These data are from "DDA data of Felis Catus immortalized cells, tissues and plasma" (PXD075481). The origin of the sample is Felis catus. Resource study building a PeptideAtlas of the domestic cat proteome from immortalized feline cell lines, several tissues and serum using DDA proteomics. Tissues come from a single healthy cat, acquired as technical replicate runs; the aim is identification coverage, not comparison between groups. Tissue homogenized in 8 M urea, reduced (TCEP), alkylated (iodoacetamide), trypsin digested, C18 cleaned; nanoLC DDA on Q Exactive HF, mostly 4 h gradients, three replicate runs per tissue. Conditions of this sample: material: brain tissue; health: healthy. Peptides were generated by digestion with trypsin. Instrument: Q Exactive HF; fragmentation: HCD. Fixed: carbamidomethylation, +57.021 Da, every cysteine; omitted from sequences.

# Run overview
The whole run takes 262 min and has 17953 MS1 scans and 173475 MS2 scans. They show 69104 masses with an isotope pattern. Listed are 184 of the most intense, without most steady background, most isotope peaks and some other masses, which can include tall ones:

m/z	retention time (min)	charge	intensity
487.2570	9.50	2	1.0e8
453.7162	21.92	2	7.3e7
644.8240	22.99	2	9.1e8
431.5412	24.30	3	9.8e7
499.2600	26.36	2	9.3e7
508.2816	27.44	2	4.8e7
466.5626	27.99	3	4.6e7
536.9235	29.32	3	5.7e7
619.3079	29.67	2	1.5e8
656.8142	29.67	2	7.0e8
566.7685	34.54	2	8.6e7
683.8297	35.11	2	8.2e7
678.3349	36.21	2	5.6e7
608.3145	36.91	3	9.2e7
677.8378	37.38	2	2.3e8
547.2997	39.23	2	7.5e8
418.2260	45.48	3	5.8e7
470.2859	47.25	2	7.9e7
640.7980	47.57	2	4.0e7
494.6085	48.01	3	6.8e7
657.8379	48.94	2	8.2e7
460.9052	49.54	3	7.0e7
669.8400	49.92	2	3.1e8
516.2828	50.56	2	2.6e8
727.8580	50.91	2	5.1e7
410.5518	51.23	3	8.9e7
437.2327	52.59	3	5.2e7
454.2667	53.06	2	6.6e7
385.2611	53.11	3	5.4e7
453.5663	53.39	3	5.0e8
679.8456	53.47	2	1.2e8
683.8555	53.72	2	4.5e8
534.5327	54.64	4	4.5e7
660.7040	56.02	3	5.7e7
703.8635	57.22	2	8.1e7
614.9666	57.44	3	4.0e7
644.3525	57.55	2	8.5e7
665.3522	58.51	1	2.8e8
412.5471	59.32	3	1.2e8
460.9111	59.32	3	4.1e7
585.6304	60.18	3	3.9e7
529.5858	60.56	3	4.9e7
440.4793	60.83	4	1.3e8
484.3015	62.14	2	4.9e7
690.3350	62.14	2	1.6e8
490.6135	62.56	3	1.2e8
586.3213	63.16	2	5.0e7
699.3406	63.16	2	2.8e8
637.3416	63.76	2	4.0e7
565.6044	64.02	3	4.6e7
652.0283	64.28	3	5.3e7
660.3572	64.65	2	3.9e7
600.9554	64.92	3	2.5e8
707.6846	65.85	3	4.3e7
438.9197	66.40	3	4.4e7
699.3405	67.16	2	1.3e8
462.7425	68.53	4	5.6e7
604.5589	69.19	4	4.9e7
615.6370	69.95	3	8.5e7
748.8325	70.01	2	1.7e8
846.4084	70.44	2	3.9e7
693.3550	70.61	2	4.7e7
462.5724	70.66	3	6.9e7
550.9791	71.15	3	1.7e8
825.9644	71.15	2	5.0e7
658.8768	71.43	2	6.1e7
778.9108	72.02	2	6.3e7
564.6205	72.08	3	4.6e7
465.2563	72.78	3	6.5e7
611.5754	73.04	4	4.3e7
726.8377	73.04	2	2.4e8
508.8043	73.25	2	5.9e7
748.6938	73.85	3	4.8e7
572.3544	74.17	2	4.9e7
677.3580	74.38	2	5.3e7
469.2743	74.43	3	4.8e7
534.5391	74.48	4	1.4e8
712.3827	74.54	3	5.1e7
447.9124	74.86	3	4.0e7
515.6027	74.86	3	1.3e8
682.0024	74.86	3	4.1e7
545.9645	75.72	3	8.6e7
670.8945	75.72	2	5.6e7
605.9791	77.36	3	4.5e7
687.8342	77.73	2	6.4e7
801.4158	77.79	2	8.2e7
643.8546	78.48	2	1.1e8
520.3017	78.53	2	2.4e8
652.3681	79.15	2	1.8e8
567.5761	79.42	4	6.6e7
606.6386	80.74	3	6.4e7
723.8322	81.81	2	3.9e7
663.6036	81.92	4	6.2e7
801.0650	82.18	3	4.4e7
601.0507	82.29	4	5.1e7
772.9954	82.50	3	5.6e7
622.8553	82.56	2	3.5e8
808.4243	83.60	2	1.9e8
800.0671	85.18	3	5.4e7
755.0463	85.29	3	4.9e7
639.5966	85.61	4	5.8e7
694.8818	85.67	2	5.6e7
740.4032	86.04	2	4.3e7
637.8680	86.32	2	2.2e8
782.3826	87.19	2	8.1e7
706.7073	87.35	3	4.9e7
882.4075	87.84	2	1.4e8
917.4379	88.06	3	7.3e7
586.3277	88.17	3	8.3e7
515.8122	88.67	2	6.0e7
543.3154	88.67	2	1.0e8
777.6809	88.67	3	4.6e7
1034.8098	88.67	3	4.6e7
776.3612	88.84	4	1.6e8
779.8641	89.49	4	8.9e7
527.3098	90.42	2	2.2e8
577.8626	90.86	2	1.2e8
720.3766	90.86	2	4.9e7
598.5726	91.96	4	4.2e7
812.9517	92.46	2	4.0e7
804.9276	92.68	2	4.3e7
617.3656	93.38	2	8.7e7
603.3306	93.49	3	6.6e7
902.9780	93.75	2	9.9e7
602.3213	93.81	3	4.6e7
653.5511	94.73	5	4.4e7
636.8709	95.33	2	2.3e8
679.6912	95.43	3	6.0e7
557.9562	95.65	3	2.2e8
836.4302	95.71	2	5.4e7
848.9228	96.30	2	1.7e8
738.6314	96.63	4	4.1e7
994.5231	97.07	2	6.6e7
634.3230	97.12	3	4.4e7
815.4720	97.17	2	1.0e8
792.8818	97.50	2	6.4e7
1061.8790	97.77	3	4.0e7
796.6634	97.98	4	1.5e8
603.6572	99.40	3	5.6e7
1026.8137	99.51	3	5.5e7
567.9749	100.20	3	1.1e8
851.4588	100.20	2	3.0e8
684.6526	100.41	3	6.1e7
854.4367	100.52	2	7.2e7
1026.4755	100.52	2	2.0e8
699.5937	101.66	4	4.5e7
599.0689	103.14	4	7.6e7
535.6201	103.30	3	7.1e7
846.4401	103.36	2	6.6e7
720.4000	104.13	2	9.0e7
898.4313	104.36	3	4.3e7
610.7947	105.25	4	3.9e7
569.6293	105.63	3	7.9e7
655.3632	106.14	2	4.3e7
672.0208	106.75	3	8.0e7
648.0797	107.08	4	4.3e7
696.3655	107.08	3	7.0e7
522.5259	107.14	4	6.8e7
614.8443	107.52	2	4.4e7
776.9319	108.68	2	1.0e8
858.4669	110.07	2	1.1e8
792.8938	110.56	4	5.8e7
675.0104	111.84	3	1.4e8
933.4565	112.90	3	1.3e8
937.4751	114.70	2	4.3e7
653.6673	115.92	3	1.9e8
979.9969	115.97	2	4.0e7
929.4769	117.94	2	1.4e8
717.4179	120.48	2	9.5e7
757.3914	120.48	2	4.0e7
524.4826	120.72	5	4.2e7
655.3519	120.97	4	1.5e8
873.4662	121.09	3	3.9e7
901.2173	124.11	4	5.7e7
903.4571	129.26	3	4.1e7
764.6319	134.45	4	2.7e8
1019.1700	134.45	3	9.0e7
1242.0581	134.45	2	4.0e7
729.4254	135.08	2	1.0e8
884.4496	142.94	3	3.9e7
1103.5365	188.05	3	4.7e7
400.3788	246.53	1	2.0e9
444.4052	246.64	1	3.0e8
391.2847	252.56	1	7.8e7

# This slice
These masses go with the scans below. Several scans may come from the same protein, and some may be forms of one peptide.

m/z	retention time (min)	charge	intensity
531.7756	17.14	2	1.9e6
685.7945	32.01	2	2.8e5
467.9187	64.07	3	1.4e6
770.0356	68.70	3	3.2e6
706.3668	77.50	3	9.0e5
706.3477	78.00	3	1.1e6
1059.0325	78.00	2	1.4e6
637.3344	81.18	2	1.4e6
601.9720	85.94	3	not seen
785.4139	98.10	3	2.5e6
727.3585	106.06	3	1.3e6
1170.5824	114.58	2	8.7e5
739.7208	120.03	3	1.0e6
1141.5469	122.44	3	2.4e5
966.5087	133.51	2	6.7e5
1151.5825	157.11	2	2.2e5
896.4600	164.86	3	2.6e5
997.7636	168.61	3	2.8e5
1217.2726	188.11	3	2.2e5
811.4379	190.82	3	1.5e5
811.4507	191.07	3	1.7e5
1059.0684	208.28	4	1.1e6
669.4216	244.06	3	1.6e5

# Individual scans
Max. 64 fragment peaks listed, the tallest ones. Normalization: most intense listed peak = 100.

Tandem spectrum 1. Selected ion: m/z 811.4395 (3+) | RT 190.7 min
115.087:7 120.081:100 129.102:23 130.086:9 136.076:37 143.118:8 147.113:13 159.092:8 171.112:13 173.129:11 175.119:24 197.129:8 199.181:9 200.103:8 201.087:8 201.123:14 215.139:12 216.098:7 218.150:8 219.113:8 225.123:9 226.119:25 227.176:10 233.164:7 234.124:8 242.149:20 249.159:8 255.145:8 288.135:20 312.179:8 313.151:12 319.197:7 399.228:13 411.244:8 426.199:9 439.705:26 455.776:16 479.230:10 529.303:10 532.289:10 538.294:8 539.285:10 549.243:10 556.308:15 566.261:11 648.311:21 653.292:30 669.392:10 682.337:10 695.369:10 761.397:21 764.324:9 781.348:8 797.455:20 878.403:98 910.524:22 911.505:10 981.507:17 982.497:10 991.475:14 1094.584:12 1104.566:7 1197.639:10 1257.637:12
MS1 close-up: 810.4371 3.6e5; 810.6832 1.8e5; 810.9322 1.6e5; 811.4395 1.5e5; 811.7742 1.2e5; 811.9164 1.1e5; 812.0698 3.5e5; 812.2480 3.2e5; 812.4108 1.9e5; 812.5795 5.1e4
Sequence: IQGSGILQLFASLLIPQSSCTAK
Estimated confidence: 99%
Annotated peaks: imm F at 120.081, y1-H2O at 129.102, y1-NH3 at 130.086, internal-GI-CO at 143.118, y1 at 147.113, internal-GI at 171.112, internal-IL-CO at 199.181, y2-NH3 at 201.123, internal-QS at 216.098, y2 at 218.150, internal-FA at 219.113, b2-NH3 at 225.123, internal-PQ at 226.119, internal-IL at 227.176, b2 at 242.149, internal-PQS at 313.151, y3 at 319.197, b5-NH3 at 426.199, y8²⁺ at 439.705, y4 at 479.230, b6-H2O at 538.294, b6-NH3 at 539.285, b6 at 556.308, y5 at 566.261, y6 at 653.292, b7 at 669.392, y7-NH3 at 764.324, y7 at 781.348, b8 at 797.455, y8 at 878.403, b9 at 910.524, y9 at 991.475, y10 at 1104.566

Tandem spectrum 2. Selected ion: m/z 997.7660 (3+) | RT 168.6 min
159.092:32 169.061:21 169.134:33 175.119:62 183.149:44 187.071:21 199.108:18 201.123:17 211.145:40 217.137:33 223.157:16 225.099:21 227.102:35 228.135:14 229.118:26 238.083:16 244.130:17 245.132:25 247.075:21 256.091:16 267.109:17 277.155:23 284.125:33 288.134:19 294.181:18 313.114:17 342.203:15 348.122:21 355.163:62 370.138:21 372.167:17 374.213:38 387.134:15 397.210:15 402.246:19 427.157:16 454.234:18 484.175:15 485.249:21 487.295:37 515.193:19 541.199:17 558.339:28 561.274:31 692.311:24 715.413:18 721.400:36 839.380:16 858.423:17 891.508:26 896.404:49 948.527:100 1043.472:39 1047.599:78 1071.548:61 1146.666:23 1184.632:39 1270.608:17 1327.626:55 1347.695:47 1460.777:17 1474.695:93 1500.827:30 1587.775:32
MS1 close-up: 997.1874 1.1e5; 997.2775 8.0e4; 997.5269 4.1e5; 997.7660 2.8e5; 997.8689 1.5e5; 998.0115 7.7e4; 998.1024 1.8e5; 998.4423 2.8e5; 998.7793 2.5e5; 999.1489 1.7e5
Sequence: EGSGGGGGMDDIFSHIFGGGLFGFMGNQSR
Estimated confidence: 90%
Annotated peaks: b2-H2O at 169.061, y1 at 175.119, b2 at 187.071, internal-GGL at 228.135, b3-H2O at 256.091, b4-H2O at 313.114, b5-H2O at 370.138, internal-FSH at 372.167, b6-H2O at 427.157, b7-H2O at 484.175, internal-IFSH at 485.249, b8-H2O at 541.199, y5 at 561.274, y6 at 692.311, y7 at 839.380, y8 at 896.404, y9 at 1043.472, y12 at 1270.608, y13 at 1327.626, y14 at 1474.695, y15 at 1587.775

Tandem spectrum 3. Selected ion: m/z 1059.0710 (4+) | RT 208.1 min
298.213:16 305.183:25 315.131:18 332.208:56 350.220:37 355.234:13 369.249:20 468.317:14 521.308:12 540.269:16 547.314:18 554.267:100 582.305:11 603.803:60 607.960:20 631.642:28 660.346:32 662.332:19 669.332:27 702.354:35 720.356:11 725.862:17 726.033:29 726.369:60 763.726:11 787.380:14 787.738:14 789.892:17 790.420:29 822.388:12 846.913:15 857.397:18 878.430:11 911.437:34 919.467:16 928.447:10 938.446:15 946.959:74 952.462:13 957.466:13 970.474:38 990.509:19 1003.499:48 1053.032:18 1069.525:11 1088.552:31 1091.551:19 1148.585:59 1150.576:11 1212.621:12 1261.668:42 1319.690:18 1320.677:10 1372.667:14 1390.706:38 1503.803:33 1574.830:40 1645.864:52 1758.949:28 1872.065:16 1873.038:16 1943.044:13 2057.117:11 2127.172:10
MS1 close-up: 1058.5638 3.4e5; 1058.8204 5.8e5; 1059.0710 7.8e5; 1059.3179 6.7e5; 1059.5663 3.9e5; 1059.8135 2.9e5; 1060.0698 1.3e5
Sequence: HLVTMATSEHVIMQNEALVALALIAALELGTAEKDLESAK isolated at M+2
Estimated confidence: 99%
Annotated peaks: internal-LAL at 298.213, y3 at 305.183, internal-NEA at 315.131, b3-H2O at 332.208, b3 at 350.220, internal-ALVA at 355.234, internal-ALAL at 369.249, y5 at 547.314, b10²⁺ at 554.267, b5 at 582.305, b11²⁺ at 603.803, b16³⁺ at 607.960, b17³⁺ at 631.642, b12²⁺ at 660.346, y6 at 662.332, b18³⁺ at 669.332, b19³⁺ at 702.354, b13²⁺ at 725.862, b20³⁺ at 726.033, b20³⁺ 13C at 726.369, b21³⁺ at 763.726, b14²⁺ at 789.892, y7 at 790.420, b15²⁺ at 846.913, b16²⁺ at 911.437, y8 at 919.467, b17-NH3²⁺ at 938.446, b17²⁺ at 946.959, b9-H2O at 952.462, b9 at 970.474, y9 at 990.509, b18²⁺ at 1003.499, b19²⁺ at 1053.032, b20²⁺ at 1088.552, y10 at 1091.551, y11 at 1148.585, y12 at 1261.668, b12 at 1319.690, b25-NH3²⁺ at 1320.677, y13 at 1390.706, y14 at 1503.803, y15 at 1574.830, y16 at 1645.864, y17 at 1758.949, y18 at 1872.065, y19 at 1943.044, y21 at 2127.172

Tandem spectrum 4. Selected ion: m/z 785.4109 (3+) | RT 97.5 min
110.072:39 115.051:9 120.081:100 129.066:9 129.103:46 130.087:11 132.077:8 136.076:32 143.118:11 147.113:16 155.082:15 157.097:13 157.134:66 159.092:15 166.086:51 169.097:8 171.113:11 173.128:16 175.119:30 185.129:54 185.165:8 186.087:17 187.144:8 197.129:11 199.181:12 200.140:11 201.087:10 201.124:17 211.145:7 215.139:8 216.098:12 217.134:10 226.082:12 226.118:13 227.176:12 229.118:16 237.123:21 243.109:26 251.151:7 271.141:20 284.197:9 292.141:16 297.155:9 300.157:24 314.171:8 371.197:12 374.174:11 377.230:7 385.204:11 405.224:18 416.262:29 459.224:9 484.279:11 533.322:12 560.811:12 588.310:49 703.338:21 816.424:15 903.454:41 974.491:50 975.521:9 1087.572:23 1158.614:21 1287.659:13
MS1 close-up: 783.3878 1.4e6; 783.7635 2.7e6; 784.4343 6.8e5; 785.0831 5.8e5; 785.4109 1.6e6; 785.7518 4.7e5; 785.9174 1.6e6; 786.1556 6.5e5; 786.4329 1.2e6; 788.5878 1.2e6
Sequence: LNLPDYYKIIKTPMDMGTIK
Estimated confidence: 60%
Annotated peaks: y1-H2O at 129.103, y1-NH3 at 130.087, imm Y at 136.076, y1 at 147.113, a2 at 200.140, y4-NH3²⁺ at 201.124, b9²⁺ at 560.811
Likely also present: LAVEALASLDGDLAGR, charge 2, m/z 785.92; its peaks: y1 at 175.119, b2 at 185.129, b3 at 284.197, y4 at 416.262, b5 at 484.279, y6 at 588.310, y7 at 703.338, y8 at 816.424, y9 at 903.454, y10 at 974.491, y11 at 1087.572, y12 at 1158.614, y13 at 1287.659

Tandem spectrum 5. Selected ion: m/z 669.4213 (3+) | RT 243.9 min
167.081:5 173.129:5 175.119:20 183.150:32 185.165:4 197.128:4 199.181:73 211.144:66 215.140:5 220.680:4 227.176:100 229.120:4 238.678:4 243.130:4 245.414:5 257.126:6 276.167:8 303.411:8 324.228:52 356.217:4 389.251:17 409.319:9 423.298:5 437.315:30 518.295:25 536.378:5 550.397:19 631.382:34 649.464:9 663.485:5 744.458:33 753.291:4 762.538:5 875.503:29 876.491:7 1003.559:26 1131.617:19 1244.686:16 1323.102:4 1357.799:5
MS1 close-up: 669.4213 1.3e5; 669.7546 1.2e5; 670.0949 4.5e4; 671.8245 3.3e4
Sequence: ILVPLILLQQMLLELTR
Estimated confidence: 99%
Annotated peaks: y1 at 175.119, internal-PL-CO at 183.150, internal-VP at 197.128, a2 at 199.181, internal-PL at 211.144, internal-LT at 215.140, b2 at 227.176, internal-QQ at 257.126, y2 at 276.167, internal-PLI at 324.228, internal-LLE at 356.217, y3 at 389.251, b4 at 423.298, internal-PLIL at 437.315, y4 at 518.295, b5 at 536.378, internal-PLILL at 550.397, y5 at 631.382, b6 at 649.464, y6 at 744.458, b7 at 762.538, y7 at 875.503, y8 at 1003.559, y9 at 1131.617, y10 at 1244.686, y11 at 1357.799

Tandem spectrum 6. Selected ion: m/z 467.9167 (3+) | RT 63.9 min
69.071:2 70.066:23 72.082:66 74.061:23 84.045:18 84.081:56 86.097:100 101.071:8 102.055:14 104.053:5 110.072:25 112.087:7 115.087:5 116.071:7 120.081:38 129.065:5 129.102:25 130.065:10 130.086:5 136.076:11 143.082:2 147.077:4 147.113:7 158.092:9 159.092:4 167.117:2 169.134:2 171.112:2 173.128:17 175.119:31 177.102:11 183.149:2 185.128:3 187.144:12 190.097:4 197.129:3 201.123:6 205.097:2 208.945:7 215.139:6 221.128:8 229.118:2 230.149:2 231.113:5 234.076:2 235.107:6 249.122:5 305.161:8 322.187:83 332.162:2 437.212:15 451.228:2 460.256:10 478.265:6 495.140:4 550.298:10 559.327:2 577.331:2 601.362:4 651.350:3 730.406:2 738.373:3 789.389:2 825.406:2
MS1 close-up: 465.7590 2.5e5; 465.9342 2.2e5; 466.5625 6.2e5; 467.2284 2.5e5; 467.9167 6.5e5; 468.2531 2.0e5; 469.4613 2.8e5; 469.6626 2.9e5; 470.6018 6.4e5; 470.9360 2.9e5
Sequence: KTFTVSSTLDFR
Estimated confidence: 99%
Annotated peaks: imm V at 72.082, imm T at 74.061, imm K-NH3 at 84.081, imm L/I at 86.097, imm R-NH3 at 112.087, imm F at 120.081, y1-NH3 at 158.092, internal-TV-CO at 173.128, y1 at 175.119, internal-TL-CO at 187.144, internal-TL-H2O at 197.129, internal-TV at 201.123, internal-TL at 215.139, internal-TF-CO at 221.128, internal-LD at 229.118, b2 at 230.149, internal-TF-H2O at 231.113, internal-TF at 249.122, y2-NH3 at 305.161, y2 at 322.187, y3 at 437.212, b4-H2O at 460.256, b4 at 478.265, y4 at 550.298, b5-H2O at 559.327, b5 at 577.331, y5 at 651.350, y6 at 738.373, y7 at 825.406

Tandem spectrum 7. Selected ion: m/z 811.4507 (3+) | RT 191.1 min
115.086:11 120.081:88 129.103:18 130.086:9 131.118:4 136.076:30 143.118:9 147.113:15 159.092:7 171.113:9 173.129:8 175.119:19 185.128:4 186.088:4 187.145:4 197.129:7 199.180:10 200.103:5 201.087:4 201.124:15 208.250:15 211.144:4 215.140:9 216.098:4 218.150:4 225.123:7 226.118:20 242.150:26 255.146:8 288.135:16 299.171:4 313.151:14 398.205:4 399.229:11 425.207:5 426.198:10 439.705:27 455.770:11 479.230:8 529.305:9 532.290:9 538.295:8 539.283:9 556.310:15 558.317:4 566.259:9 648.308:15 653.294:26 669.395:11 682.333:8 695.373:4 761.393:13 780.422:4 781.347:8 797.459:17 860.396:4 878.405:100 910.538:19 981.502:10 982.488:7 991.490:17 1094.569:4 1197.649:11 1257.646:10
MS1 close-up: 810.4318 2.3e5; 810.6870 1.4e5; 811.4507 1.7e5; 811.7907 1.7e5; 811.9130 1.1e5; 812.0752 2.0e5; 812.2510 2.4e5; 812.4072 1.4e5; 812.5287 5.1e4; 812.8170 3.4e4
The same precursor as scan 1 and at about the same time. The peaks in common include scan 1's y2, y4, y5, y6, y7, y8, y8²⁺ and y9.
Sequence: IQGSGILQLFASLLIPQSSCTAK
Estimated confidence: 99%
Annotated peaks: imm F at 120.081, y1-H2O at 129.103, y1-NH3 at 130.086, internal-GI-CO at 143.118, y1 at 147.113, internal-GI at 171.113, internal-QG at 186.088, y2-NH3 at 201.124, internal-IP at 211.144, internal-QS at 216.098, y2 at 218.150, b2-NH3 at 225.123, internal-PQ at 226.118, b2 at 242.150, b3 at 299.171, internal-PQS at 313.151, b5-NH3 at 426.198, y8²⁺ at 439.705, y4 at 479.230, b6-H2O at 538.295, b6-NH3 at 539.283, b6 at 556.310, y5 at 566.259, y6 at 653.294, b7 at 669.395, b8-NH3 at 780.422, y7 at 781.347, b8 at 797.459, y8-H2O at 860.396, y8 at 878.405, b9 at 910.538, y9 at 991.490

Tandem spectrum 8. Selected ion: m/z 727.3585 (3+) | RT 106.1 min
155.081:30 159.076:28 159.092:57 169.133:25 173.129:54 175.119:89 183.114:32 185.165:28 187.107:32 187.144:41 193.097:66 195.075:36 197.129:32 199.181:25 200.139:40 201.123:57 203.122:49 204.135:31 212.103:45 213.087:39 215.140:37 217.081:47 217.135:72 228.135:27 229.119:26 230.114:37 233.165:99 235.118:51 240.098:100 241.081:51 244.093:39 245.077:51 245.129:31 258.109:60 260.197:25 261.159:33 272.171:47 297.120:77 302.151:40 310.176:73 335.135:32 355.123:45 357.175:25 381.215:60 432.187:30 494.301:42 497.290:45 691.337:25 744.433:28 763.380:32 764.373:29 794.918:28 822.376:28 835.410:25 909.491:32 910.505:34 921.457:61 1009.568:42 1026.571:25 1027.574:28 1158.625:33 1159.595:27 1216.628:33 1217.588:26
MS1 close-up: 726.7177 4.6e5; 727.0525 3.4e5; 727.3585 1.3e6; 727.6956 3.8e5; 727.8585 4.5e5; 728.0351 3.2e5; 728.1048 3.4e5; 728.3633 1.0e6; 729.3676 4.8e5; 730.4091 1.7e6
Sequence: EQGYNPFKEDLDHLLAYK
Estimated confidence: 90%
Annotated peaks: a2 at 230.114, b2-H2O at 240.098, b2-NH3 at 241.081, b2 at 258.109, b3-H2O at 297.120, y2 at 310.176, internal-GYN at 335.135, y3 at 381.215, internal-GYNP at 432.187, y4 at 494.301, y6 at 744.433, y13²⁺ at 794.918, y10 at 1216.628

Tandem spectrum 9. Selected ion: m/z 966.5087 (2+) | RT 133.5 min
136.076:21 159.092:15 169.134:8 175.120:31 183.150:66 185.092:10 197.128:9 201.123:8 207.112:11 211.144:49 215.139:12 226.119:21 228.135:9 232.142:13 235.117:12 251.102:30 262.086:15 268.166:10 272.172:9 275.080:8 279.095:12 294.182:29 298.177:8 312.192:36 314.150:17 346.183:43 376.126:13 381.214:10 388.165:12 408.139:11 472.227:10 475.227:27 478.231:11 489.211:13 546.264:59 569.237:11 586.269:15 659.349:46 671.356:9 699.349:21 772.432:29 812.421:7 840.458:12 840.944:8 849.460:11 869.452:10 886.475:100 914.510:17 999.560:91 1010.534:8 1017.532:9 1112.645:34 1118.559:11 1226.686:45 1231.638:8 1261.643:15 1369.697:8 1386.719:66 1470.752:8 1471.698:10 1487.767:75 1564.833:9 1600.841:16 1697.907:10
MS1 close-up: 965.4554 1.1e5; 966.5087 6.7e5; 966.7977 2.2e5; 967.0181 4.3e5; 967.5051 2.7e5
Sequence: FSPLTCNLINLLAENGR
Estimated confidence: 99%
Annotated peaks: y1 at 175.120, internal-PL-CO at 183.150, internal-SP at 185.092, internal-LT-H2O at 197.128, a2 at 207.112, internal-PL at 211.144, internal-LT at 215.139, internal-NL at 228.135, y2 at 232.142, internal-TC at 262.086, internal-CN at 275.080, internal-PLT-H2O at 294.182, internal-SPL at 298.177, internal-PLT at 312.192, b3-H2O at 314.150, y3 at 346.183, internal-TCN at 376.126, internal-CNL at 388.165, internal-PLTC at 472.227, y4 at 475.227, internal-LTCN at 489.211, y5 at 546.264, internal-PLTCN at 586.269, y6 at 659.349, internal-PLTCNL at 699.349, y7 at 772.432, y15-H2O²⁺ at 840.458, y15-NH3²⁺ at 840.944, y15²⁺ at 849.460, y8-NH3 at 869.452, y8 at 886.475, y9 at 999.560, y10 at 1112.645, y11 at 1226.686, y13-NH3 at 1470.752, y13 at 1487.767, y14 at 1600.841, y15 at 1697.907

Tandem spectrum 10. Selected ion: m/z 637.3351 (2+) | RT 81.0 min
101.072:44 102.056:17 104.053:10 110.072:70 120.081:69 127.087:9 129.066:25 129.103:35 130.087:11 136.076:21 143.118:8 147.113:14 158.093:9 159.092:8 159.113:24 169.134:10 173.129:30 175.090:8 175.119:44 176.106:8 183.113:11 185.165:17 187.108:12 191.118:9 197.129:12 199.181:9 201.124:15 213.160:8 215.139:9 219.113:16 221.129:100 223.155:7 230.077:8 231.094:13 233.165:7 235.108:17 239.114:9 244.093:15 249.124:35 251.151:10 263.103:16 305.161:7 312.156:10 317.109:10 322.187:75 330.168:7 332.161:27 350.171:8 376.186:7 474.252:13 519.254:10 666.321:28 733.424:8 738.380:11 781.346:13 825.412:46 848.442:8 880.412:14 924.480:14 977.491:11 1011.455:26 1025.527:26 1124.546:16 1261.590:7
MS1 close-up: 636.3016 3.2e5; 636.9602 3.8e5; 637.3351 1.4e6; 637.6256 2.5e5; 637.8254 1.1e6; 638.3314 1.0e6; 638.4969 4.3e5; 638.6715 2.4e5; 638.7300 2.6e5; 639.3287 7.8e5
Relative to scan 6, the neutral mass is about 128.07 Da lighter. The peaks in common include scan 6's y1, y2, y6 and y7.
Sequence: TFTVSSTLDFR
Estimated confidence: 99%
Annotated peaks: imm F at 120.081, y1-NH3 at 158.093, y1 at 175.119, a2 at 221.129, b2 at 249.124, y2-NH3 at 305.161, internal-TLD-H2O at 312.156, y2 at 322.187, internal-TLD at 330.168, b3-H2O at 332.161, b3 at 350.171, internal-LDF at 376.186, y6 at 738.380, y7 at 825.412, y8 at 924.480, y9 at 1025.527
Likely also present: VSDNMTHLMVDFSQER, charge 3, m/z 636.96; its peaks: b2 at 187.108, y4 at 519.254, y5 at 666.321, y6 at 781.346, y7 at 880.412, y8 at 1011.455, y9 at 1124.546

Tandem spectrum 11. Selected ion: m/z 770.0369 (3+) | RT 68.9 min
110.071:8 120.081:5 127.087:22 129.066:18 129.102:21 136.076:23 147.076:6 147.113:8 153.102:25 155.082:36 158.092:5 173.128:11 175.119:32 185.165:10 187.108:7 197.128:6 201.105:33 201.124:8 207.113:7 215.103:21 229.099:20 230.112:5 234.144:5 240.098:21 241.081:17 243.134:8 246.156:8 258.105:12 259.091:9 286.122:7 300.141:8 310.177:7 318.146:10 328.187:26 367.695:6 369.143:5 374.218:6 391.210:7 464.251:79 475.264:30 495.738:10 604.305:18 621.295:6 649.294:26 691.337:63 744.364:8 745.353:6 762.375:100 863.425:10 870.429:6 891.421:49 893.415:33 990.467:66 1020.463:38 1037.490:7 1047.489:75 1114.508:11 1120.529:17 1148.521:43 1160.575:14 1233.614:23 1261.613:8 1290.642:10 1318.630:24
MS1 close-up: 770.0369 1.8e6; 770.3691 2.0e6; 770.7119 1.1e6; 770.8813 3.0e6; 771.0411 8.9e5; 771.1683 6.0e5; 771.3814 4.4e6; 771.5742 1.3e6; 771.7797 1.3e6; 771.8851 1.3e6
Sequence: AYREELEEQLGPMASETQAR
Estimated confidence: 99%
Annotated peaks: internal-GP-CO at 127.087, imm Y at 136.076, internal-GP at 155.082, y1-NH3 at 158.092, y1 at 175.119, internal-PM-CO at 201.105, a2 at 207.113, internal-PM at 229.099, internal-TQ at 230.112, internal-EE-H2O at 241.081, internal-EL at 243.134, y2 at 246.156, internal-EE at 259.091, internal-GPM at 286.122, y3 at 374.218, b3 at 391.210, y4 at 475.264, y9²⁺ at 495.738, y5 at 604.305, a5 at 621.295, b5 at 649.294, y6 at 691.337, b6-H2O at 744.364, b6-NH3 at 745.353, b6 at 762.375, a7 at 863.425, b7 at 891.421, y8 at 893.415, y9 at 990.467, b8 at 1020.463, y18²⁺ at 1037.490, y10 at 1047.489, a9 at 1120.529, b9 at 1148.521, y11 at 1160.575, a10 at 1233.614, b10 at 1261.613, b11 at 1318.630

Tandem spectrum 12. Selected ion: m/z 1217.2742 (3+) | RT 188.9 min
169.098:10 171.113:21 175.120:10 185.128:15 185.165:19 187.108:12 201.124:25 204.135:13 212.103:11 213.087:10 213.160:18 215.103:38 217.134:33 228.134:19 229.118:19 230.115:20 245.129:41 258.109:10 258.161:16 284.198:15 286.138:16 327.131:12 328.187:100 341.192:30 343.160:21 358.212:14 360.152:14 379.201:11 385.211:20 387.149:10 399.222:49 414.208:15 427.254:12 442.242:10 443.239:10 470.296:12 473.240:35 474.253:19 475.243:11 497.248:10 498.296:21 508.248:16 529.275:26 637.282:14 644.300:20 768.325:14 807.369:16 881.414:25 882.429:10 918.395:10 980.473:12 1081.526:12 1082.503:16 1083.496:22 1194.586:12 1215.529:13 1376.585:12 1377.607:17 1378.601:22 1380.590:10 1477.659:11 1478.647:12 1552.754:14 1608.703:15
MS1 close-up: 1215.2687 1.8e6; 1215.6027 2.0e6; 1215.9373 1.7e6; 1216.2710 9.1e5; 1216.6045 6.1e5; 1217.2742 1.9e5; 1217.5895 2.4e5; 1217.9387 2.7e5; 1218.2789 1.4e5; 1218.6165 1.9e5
Sequence: WVQTLSDQVQEEVLNTQVTQELTVLMEETMK
Estimated confidence: 90%
Annotated peaks: a2 at 258.161, y3 at 379.201, b3 at 414.208, b4-H2O at 497.248, y4 at 508.248, y5 at 637.282, y6 at 768.325, y7 at 881.414, y8 at 980.473, y9 at 1081.526, y13 at 1552.754

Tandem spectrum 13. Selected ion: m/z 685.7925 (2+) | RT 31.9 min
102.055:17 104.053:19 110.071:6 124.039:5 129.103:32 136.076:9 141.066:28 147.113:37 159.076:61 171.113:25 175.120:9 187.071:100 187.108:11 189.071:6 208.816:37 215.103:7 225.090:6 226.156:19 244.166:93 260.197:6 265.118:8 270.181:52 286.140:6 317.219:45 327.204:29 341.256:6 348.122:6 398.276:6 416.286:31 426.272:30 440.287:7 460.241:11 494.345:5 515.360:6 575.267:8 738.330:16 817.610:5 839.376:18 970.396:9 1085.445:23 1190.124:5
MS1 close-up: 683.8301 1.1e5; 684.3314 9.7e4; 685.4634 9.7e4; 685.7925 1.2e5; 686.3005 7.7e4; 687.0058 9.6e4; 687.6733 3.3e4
Sequence: GEVDMTYDSEPK
Estimated confidence: 99%
Annotated peaks: imm E at 102.055, imm M at 104.053, y1-H2O at 129.103, imm Y at 136.076, y1 at 147.113, a2 at 159.076, b2 at 187.071, internal-VD-CO at 187.108, internal-VD at 215.103, y2-H2O at 226.156, y2 at 244.166, internal-TY at 265.118, b3 at 286.140, internal-DMT at 348.122, y4 at 460.241, y5 at 575.267, y6 at 738.330, y7 at 839.376, y9 at 1085.445

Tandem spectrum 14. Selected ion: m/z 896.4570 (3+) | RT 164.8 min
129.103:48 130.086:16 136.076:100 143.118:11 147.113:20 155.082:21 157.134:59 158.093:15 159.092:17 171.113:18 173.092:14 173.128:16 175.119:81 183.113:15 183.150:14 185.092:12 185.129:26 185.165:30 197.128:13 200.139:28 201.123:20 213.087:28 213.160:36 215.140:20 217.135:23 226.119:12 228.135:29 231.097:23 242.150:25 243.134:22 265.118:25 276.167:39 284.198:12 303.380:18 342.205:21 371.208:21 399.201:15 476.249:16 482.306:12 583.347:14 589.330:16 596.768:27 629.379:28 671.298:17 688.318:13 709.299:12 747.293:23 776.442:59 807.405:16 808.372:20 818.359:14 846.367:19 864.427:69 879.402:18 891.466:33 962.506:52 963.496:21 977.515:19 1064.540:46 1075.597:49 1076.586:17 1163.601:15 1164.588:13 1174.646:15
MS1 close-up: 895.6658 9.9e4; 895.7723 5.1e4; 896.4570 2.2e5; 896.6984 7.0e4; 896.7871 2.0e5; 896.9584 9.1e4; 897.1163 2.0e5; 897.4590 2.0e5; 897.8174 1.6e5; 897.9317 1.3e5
Sequence: VLELAGLAPGPFCGMVLADFGAQVVR
Estimated confidence: 90%
Annotated peaks: y1-NH3 at 158.093, y1 at 175.119, a2 at 185.165, b2 at 213.160, internal-APG at 226.119, internal-LAG at 242.150, internal-VLA at 284.198, b3 at 342.205, internal-PGPF at 399.201, b6 at 583.347, y6 at 629.379, y7 at 776.442, y8 at 891.466, y9 at 962.506, y10 at 1075.597, y23-H2O²⁺ at 1164.588, y11 at 1174.646
Likely also present: AIPDMLHDVATETEVSLGSMLAETR, charge 3, m/z 896.12; its peaks: b2 at 185.129, y2 at 276.167, y4 at 476.249, y5 at 589.330, y7 at 807.405, y8 at 864.427, y9 at 977.515, y10 at 1064.540

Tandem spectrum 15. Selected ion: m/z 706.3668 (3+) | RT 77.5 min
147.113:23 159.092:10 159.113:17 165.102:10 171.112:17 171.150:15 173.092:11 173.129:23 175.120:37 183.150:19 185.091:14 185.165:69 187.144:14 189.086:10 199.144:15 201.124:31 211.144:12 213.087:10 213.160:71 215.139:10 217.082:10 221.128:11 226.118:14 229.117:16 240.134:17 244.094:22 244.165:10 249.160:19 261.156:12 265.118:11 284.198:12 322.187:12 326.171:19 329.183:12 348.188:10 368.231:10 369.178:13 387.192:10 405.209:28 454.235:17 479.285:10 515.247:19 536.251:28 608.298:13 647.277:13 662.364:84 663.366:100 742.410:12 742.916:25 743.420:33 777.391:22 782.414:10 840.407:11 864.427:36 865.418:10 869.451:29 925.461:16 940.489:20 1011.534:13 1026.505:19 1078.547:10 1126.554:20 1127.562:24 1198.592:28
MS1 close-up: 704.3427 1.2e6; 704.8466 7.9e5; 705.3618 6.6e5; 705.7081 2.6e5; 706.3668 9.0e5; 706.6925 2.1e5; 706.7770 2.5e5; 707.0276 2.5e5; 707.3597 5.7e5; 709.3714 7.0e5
Sequence: LGTDQPLDQATISLQMGSNK
Estimated confidence: 99%
Annotated peaks: y1 at 147.113, b2 at 171.112, a3 at 244.165, y2 at 261.156, y3 at 348.188, b4-H2O at 369.178, b4 at 387.192, y4 at 405.209, b5 at 515.247, y5 at 536.251, y6-NH3 at 647.277, y7 at 777.391, b8 at 840.407, y8 at 864.427, y10 at 1078.547

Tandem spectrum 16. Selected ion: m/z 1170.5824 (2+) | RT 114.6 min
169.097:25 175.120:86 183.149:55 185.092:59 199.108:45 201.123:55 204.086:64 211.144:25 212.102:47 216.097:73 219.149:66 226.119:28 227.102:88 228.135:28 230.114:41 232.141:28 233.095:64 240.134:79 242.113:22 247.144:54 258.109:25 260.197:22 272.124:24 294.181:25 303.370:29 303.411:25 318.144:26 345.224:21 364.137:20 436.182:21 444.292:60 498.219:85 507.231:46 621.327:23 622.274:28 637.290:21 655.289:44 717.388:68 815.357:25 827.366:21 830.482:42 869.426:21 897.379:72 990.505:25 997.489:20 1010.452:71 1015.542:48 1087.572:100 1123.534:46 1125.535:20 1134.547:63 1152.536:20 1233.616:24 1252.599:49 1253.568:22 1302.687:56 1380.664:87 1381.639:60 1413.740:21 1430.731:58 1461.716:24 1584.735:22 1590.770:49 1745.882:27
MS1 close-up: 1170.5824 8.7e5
Sequence: NTYSQTALDIVHQFTTSQASK
Estimated confidence: 90%
Annotated peaks: b2 at 216.097, y6 at 621.327, y8 at 869.426, y9 at 997.489, y10 at 1134.547, y11 at 1233.616, y13 at 1461.716

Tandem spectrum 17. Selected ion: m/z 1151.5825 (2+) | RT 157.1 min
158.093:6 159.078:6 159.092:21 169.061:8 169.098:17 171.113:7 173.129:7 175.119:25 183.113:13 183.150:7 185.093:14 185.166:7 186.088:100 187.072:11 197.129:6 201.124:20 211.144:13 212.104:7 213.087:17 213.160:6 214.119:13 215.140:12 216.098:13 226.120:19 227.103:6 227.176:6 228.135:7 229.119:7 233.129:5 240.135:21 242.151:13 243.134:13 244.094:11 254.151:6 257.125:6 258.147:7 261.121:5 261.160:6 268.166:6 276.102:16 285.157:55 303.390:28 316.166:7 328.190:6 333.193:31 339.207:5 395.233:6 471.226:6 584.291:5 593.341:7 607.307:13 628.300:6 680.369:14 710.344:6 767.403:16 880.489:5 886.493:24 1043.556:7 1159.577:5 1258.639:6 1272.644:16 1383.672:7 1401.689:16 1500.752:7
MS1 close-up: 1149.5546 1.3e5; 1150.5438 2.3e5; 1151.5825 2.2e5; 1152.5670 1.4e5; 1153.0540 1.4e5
Sequence: GQVIDASMVEGTAYLSSFLWK
Estimated confidence: 99%
Annotated peaks: a2 at 158.093, imm W at 159.092, b2-NH3 at 169.061, b2 at 186.088, b3 at 285.157, y2-NH3 at 316.166, y2 at 333.193, b6 at 584.291, y4 at 593.341, y5 at 680.369, y6 at 767.403, y7 at 880.489, y8 at 1043.556, y11 at 1272.644, y12-H2O at 1383.672, y12 at 1401.689, y13 at 1500.752

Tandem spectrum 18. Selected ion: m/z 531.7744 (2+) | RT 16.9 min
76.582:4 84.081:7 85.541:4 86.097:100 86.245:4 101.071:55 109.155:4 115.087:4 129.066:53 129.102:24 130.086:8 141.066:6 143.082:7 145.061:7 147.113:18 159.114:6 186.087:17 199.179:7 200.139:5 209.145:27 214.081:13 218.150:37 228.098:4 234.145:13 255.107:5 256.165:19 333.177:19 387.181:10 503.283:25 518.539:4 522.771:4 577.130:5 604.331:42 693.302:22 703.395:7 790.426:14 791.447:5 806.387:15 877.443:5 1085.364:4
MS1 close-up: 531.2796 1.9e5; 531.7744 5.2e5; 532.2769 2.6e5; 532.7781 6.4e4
Sequence: not identified

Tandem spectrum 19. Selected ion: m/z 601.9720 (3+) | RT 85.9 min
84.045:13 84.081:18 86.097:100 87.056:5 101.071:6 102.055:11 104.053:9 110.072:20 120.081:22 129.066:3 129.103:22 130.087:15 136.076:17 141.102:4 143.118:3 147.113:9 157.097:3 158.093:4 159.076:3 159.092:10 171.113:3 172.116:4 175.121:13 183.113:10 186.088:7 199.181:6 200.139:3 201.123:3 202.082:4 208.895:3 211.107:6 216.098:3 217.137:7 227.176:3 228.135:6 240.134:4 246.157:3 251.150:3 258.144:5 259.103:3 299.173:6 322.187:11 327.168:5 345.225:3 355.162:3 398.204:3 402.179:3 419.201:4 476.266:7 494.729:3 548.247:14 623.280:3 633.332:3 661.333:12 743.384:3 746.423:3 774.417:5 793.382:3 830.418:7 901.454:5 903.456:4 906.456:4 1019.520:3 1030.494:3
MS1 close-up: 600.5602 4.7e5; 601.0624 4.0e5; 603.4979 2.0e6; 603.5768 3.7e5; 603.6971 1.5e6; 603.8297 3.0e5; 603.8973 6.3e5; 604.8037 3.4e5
Sequence: TTNTWVLHLDGEDFR
Estimated confidence: 60%
Annotated peaks: imm E-H2O at 84.045, imm L/I at 86.097, imm N at 87.056, imm E at 102.055, imm H at 110.072, imm F at 120.081, y1-NH3 at 158.093, imm W at 159.092, y1 at 175.121, y2 at 322.187, internal-NTW at 402.179, y3-H2O at 419.201, y8²⁺ at 494.729, y4-H2O at 548.247, y5 at 623.280

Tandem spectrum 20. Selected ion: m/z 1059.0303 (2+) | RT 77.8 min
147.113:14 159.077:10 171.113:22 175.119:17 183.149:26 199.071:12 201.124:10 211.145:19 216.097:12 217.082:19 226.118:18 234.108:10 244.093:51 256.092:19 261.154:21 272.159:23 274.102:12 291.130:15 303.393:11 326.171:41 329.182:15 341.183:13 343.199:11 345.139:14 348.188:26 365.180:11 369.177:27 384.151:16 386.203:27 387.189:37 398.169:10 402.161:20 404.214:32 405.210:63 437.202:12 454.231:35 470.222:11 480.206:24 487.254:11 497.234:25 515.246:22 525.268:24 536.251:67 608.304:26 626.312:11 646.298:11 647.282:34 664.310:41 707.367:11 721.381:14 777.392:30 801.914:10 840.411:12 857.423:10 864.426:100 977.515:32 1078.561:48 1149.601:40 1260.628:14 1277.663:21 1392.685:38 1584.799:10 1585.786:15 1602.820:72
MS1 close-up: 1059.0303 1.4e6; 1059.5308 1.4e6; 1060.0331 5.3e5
The same neutral mass as scan 15, in a different charge state and at about the same time. The peaks in common include scan 15's y1, y2, y3, y4, y5, y7, y8 and y10.
Sequence: LGTDQPLDQATISLQMGSNK
Estimated confidence: 99%
Annotated peaks: y1 at 147.113, internal-GT at 159.077, b2 at 171.113, internal-PL-CO at 183.149, internal-TD-H2O at 199.071, internal-IS at 201.124, internal-PL at 211.145, internal-DQ-CO at 216.097, internal-TD at 217.082, internal-QP at 226.118, internal-DQ at 244.093, internal-GTD-H2O at 256.092, y2 at 261.154, b3 at 272.159, internal-GTD at 274.102, internal-PLD at 326.171, internal-SLQ at 329.182, internal-TDQ at 345.139, y3 at 348.188, b4-H2O at 369.177, b4 at 387.189, internal-GTDQ at 402.161, y4 at 405.210, internal-DQPL at 454.231, a5 at 487.254, b5-H2O at 497.234, b5 at 515.246, internal-PLDQA at 525.268, y5 at 536.251, internal-PLDQAT at 626.312, y6-H2O at 646.298, y6-NH3 at 647.282, y6 at 664.310, b7-H2O at 707.367, y7 at 777.392, y15²⁺ at 801.914, b8 at 840.411, y16-NH3²⁺ at 857.423, y8 at 864.426, y9 at 977.515, y10 at 1078.561, y11 at 1149.601, y12-NH3 at 1260.628, y12 at 1277.663, y13 at 1392.685, y15-H2O at 1584.799, y15-NH3 at 1585.786, y15 at 1602.820

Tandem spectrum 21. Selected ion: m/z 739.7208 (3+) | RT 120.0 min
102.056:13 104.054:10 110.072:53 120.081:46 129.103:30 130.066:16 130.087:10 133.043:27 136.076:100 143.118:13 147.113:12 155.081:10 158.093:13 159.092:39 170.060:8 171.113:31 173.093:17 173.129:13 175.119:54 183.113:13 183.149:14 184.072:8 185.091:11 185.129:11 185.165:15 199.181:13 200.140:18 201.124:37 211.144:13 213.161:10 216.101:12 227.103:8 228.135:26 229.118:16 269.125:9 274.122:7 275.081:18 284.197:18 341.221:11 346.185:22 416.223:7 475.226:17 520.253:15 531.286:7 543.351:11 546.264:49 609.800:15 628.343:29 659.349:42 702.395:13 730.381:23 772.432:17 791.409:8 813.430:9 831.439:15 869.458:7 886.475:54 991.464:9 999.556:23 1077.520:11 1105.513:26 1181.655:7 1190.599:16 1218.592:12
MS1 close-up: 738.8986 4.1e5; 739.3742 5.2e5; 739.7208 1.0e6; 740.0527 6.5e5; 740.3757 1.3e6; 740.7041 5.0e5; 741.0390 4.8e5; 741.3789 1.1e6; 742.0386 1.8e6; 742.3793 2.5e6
Relative to scan 9, this peptide measures about 285.14 Da heavier. The peaks in common include scan 9's y1, y3, y4, y5, y6, y7, y8 and y9.
Sequence: ERFSPLTCNLINLLAENGR
Estimated confidence: 99%
Annotated peaks: a1 at 102.056, imm F at 120.081, imm C(cam) at 133.043, y1-NH3 at 158.093, y1 at 175.119, b2-NH3 at 269.125, internal-NLI at 341.221, y3 at 346.185, b7²⁺ at 416.223, y4 at 475.226, b4 at 520.253, y5 at 546.264, b10²⁺ at 609.800, y6 at 659.349, a6 at 702.395, b6 at 730.381, y7 at 772.432, b7-H2O at 813.430, b7 at 831.439, y8-NH3 at 869.458, y8 at 886.475, b8 at 991.464, y9 at 999.556, a9 at 1077.520, b9 at 1105.513, a10 at 1190.599, b10 at 1218.592

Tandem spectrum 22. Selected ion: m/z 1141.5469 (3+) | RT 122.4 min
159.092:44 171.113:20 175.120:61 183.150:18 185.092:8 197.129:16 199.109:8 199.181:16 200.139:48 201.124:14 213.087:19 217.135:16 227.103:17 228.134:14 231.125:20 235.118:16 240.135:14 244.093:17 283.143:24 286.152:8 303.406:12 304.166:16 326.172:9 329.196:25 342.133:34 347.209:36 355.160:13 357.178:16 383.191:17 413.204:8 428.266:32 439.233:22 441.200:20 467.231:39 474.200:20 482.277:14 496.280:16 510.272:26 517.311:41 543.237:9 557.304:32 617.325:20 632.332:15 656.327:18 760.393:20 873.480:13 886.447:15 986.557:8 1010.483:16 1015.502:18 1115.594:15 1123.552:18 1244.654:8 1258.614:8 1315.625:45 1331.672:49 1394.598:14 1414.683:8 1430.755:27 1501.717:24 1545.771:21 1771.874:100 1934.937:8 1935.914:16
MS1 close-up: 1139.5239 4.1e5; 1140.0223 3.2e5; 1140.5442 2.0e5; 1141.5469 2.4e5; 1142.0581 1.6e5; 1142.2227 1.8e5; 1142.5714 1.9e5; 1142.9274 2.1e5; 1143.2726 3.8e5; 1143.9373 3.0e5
Sequence: IPSKDDPEQLPDPFNDLSVGGWEITDEPVGR
Estimated confidence: 90%
Annotated peaks: imm W at 159.092, y1 at 175.120, a2 at 183.150, internal-LPD at 326.172, internal-PEQ at 355.160, internal-EPVG at 383.191, y4 at 428.266, internal-DEPV at 441.200, internal-DPFN at 474.200, internal-PSKDD at 543.237, y5 at 557.304, b6 at 656.327, y8 at 886.447, b9 at 1010.483, y9 at 1015.502, b10 at 1123.552, y11 at 1258.614, y12 at 1315.625, y13 at 1414.683, y14 at 1501.717

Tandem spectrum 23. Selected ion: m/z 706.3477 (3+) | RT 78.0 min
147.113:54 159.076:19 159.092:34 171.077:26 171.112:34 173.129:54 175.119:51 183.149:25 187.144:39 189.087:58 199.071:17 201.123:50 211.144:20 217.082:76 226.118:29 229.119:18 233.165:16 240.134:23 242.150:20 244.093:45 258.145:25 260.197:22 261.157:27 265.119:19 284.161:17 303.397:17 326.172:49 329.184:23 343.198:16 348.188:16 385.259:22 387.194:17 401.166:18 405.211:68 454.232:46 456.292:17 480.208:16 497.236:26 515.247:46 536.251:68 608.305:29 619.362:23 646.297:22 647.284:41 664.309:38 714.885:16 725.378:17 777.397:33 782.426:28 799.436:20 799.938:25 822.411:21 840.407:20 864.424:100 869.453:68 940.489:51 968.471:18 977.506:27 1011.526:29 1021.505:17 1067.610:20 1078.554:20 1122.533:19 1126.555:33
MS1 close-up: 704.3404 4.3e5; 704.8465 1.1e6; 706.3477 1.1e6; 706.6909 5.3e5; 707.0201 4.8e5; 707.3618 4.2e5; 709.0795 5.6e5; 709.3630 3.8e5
The same neutral mass as scan 20, in a different charge state and at about the same time. Shared peaks include that scan's y3, y4, y5, y6, y7, y8, y9 and y10.
Sequence: LGTDQPLDQATISLQMGSNK
Estimated confidence: 99%
Annotated peaks: y1 at 147.113, b2 at 171.112, y2 at 261.157, internal-PLD at 326.172, internal-SLQ at 329.184, y3 at 348.188, b4 at 387.194, y4 at 405.211, internal-DQPL at 454.232, b5-H2O at 497.236, b5 at 515.247, y5 at 536.251, y6-H2O at 646.297, y6-NH3 at 647.284, y6 at 664.309, b7 at 725.378, y7 at 777.397, b8-H2O at 822.411, b8 at 840.407, y8 at 864.424, b9 at 968.471, y9 at 977.506, b10-H2O at 1021.505, y10 at 1078.554, b11-H2O at 1122.533

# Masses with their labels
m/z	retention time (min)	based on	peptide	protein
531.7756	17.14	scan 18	unknown	-
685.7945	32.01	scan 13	GEVDMTYDSEPK	NUDT15
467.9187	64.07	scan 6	KTFTVSSTLDFR	CADM2
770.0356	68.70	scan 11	AYREELEEQLGPMASETQAR	NOP53
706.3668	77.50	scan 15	LGTDQPLDQATISLQMGSNK	CNN1
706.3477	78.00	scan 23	LGTDQPLDQATISLQMGSNK	CNN1
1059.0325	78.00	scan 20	LGTDQPLDQATISLQMGSNK	CNN1
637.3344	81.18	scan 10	TFTVSSTLDFR	CADM2
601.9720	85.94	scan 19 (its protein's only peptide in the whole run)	TTNTWVLHLDGEDFR (uncertain)	FAIM, if the peptide is right (rests on one peptide)
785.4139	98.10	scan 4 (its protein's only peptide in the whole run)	LNLPDYYKIIKTPMDMGTIK (uncertain)	Bromodomain containing 4 (A0ABI7ZYX6), if the peptide is right (rests on one peptide)
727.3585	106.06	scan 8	EQGYNPFKEDLDHLLAYK	NUDT15
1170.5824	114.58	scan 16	NTYSQTALDIVHQFTTSQASK	CASKIN1
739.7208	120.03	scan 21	ERFSPLTCNLINLLAENGR	ATP5PO
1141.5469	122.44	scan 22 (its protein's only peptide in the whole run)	IPSKDDPEQLPDPFNDLSVGGWEITDEPVGR	TECPR1 (rests on one peptide)
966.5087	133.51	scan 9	FSPLTCNLINLLAENGR	ATP5PO
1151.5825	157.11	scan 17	GQVIDASMVEGTAYLSSFLWK	SLC45A2
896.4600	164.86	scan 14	VLELAGLAPGPFCGMVLADFGAQVVR	SLC45A2
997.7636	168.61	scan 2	EGSGGGGGMDDIFSHIFGGGLFGFMGNQSR	DNAJA2
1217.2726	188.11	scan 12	WVQTLSDQVQEEVLNTQVTQELTVLMEETMK	NOP53
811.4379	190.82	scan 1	IQGSGILQLFASLLIPQSSCTAK	RAP1GDS1
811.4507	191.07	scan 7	IQGSGILQLFASLLIPQSSCTAK	RAP1GDS1
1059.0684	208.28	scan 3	HLVTMATSEHVIMQNEALVALALIAALELGTAEKDLESAK isolated at M+2	RAP1GDS1
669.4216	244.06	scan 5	ILVPLILLQQMLLELTR	BCL2L13

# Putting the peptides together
- Scans 1, 3 and 7: 2 peptides of Rap1 GTPase-GDP dissociation stimulator 1 (RAP1GDS1, A0ABI7Y9G1). These scans cover residues 45-67 and 494-533 of its 607 residues.
- Scans 6 and 10: 2 peptides of Cell adhesion molecule 2 (CADM2, A0ABI7VX82). These scans cover residues 250-261 of its 505 residues.
- Scans 8 and 13: 2 peptides of Nudix hydrolase domain-containing protein (NUDT15, A0ABI7ZE40). These scans cover residues 99-110 and 175-192 of its 196 residues.
- Scans 9 and 21: 2 peptides of ATP synthase peripheral stalk subunit OSCP, mitochondrial (ATP5PO, A0ABI7YNG7). These scans cover residues 99-117 of its 214 residues.
- Scans 11 and 12: 2 peptides of Apolipoprotein E (NOP53, A0ABI7Y791). These scans cover residues 55-85 and 89-108 of its 293 residues.
- Scans 14 and 17: 2 peptides of Alpha-methylacyl-CoA racemase (SLC45A2, A0ABI7Y157). These scans cover residues 8-33 and 177-197 of its 362 residues.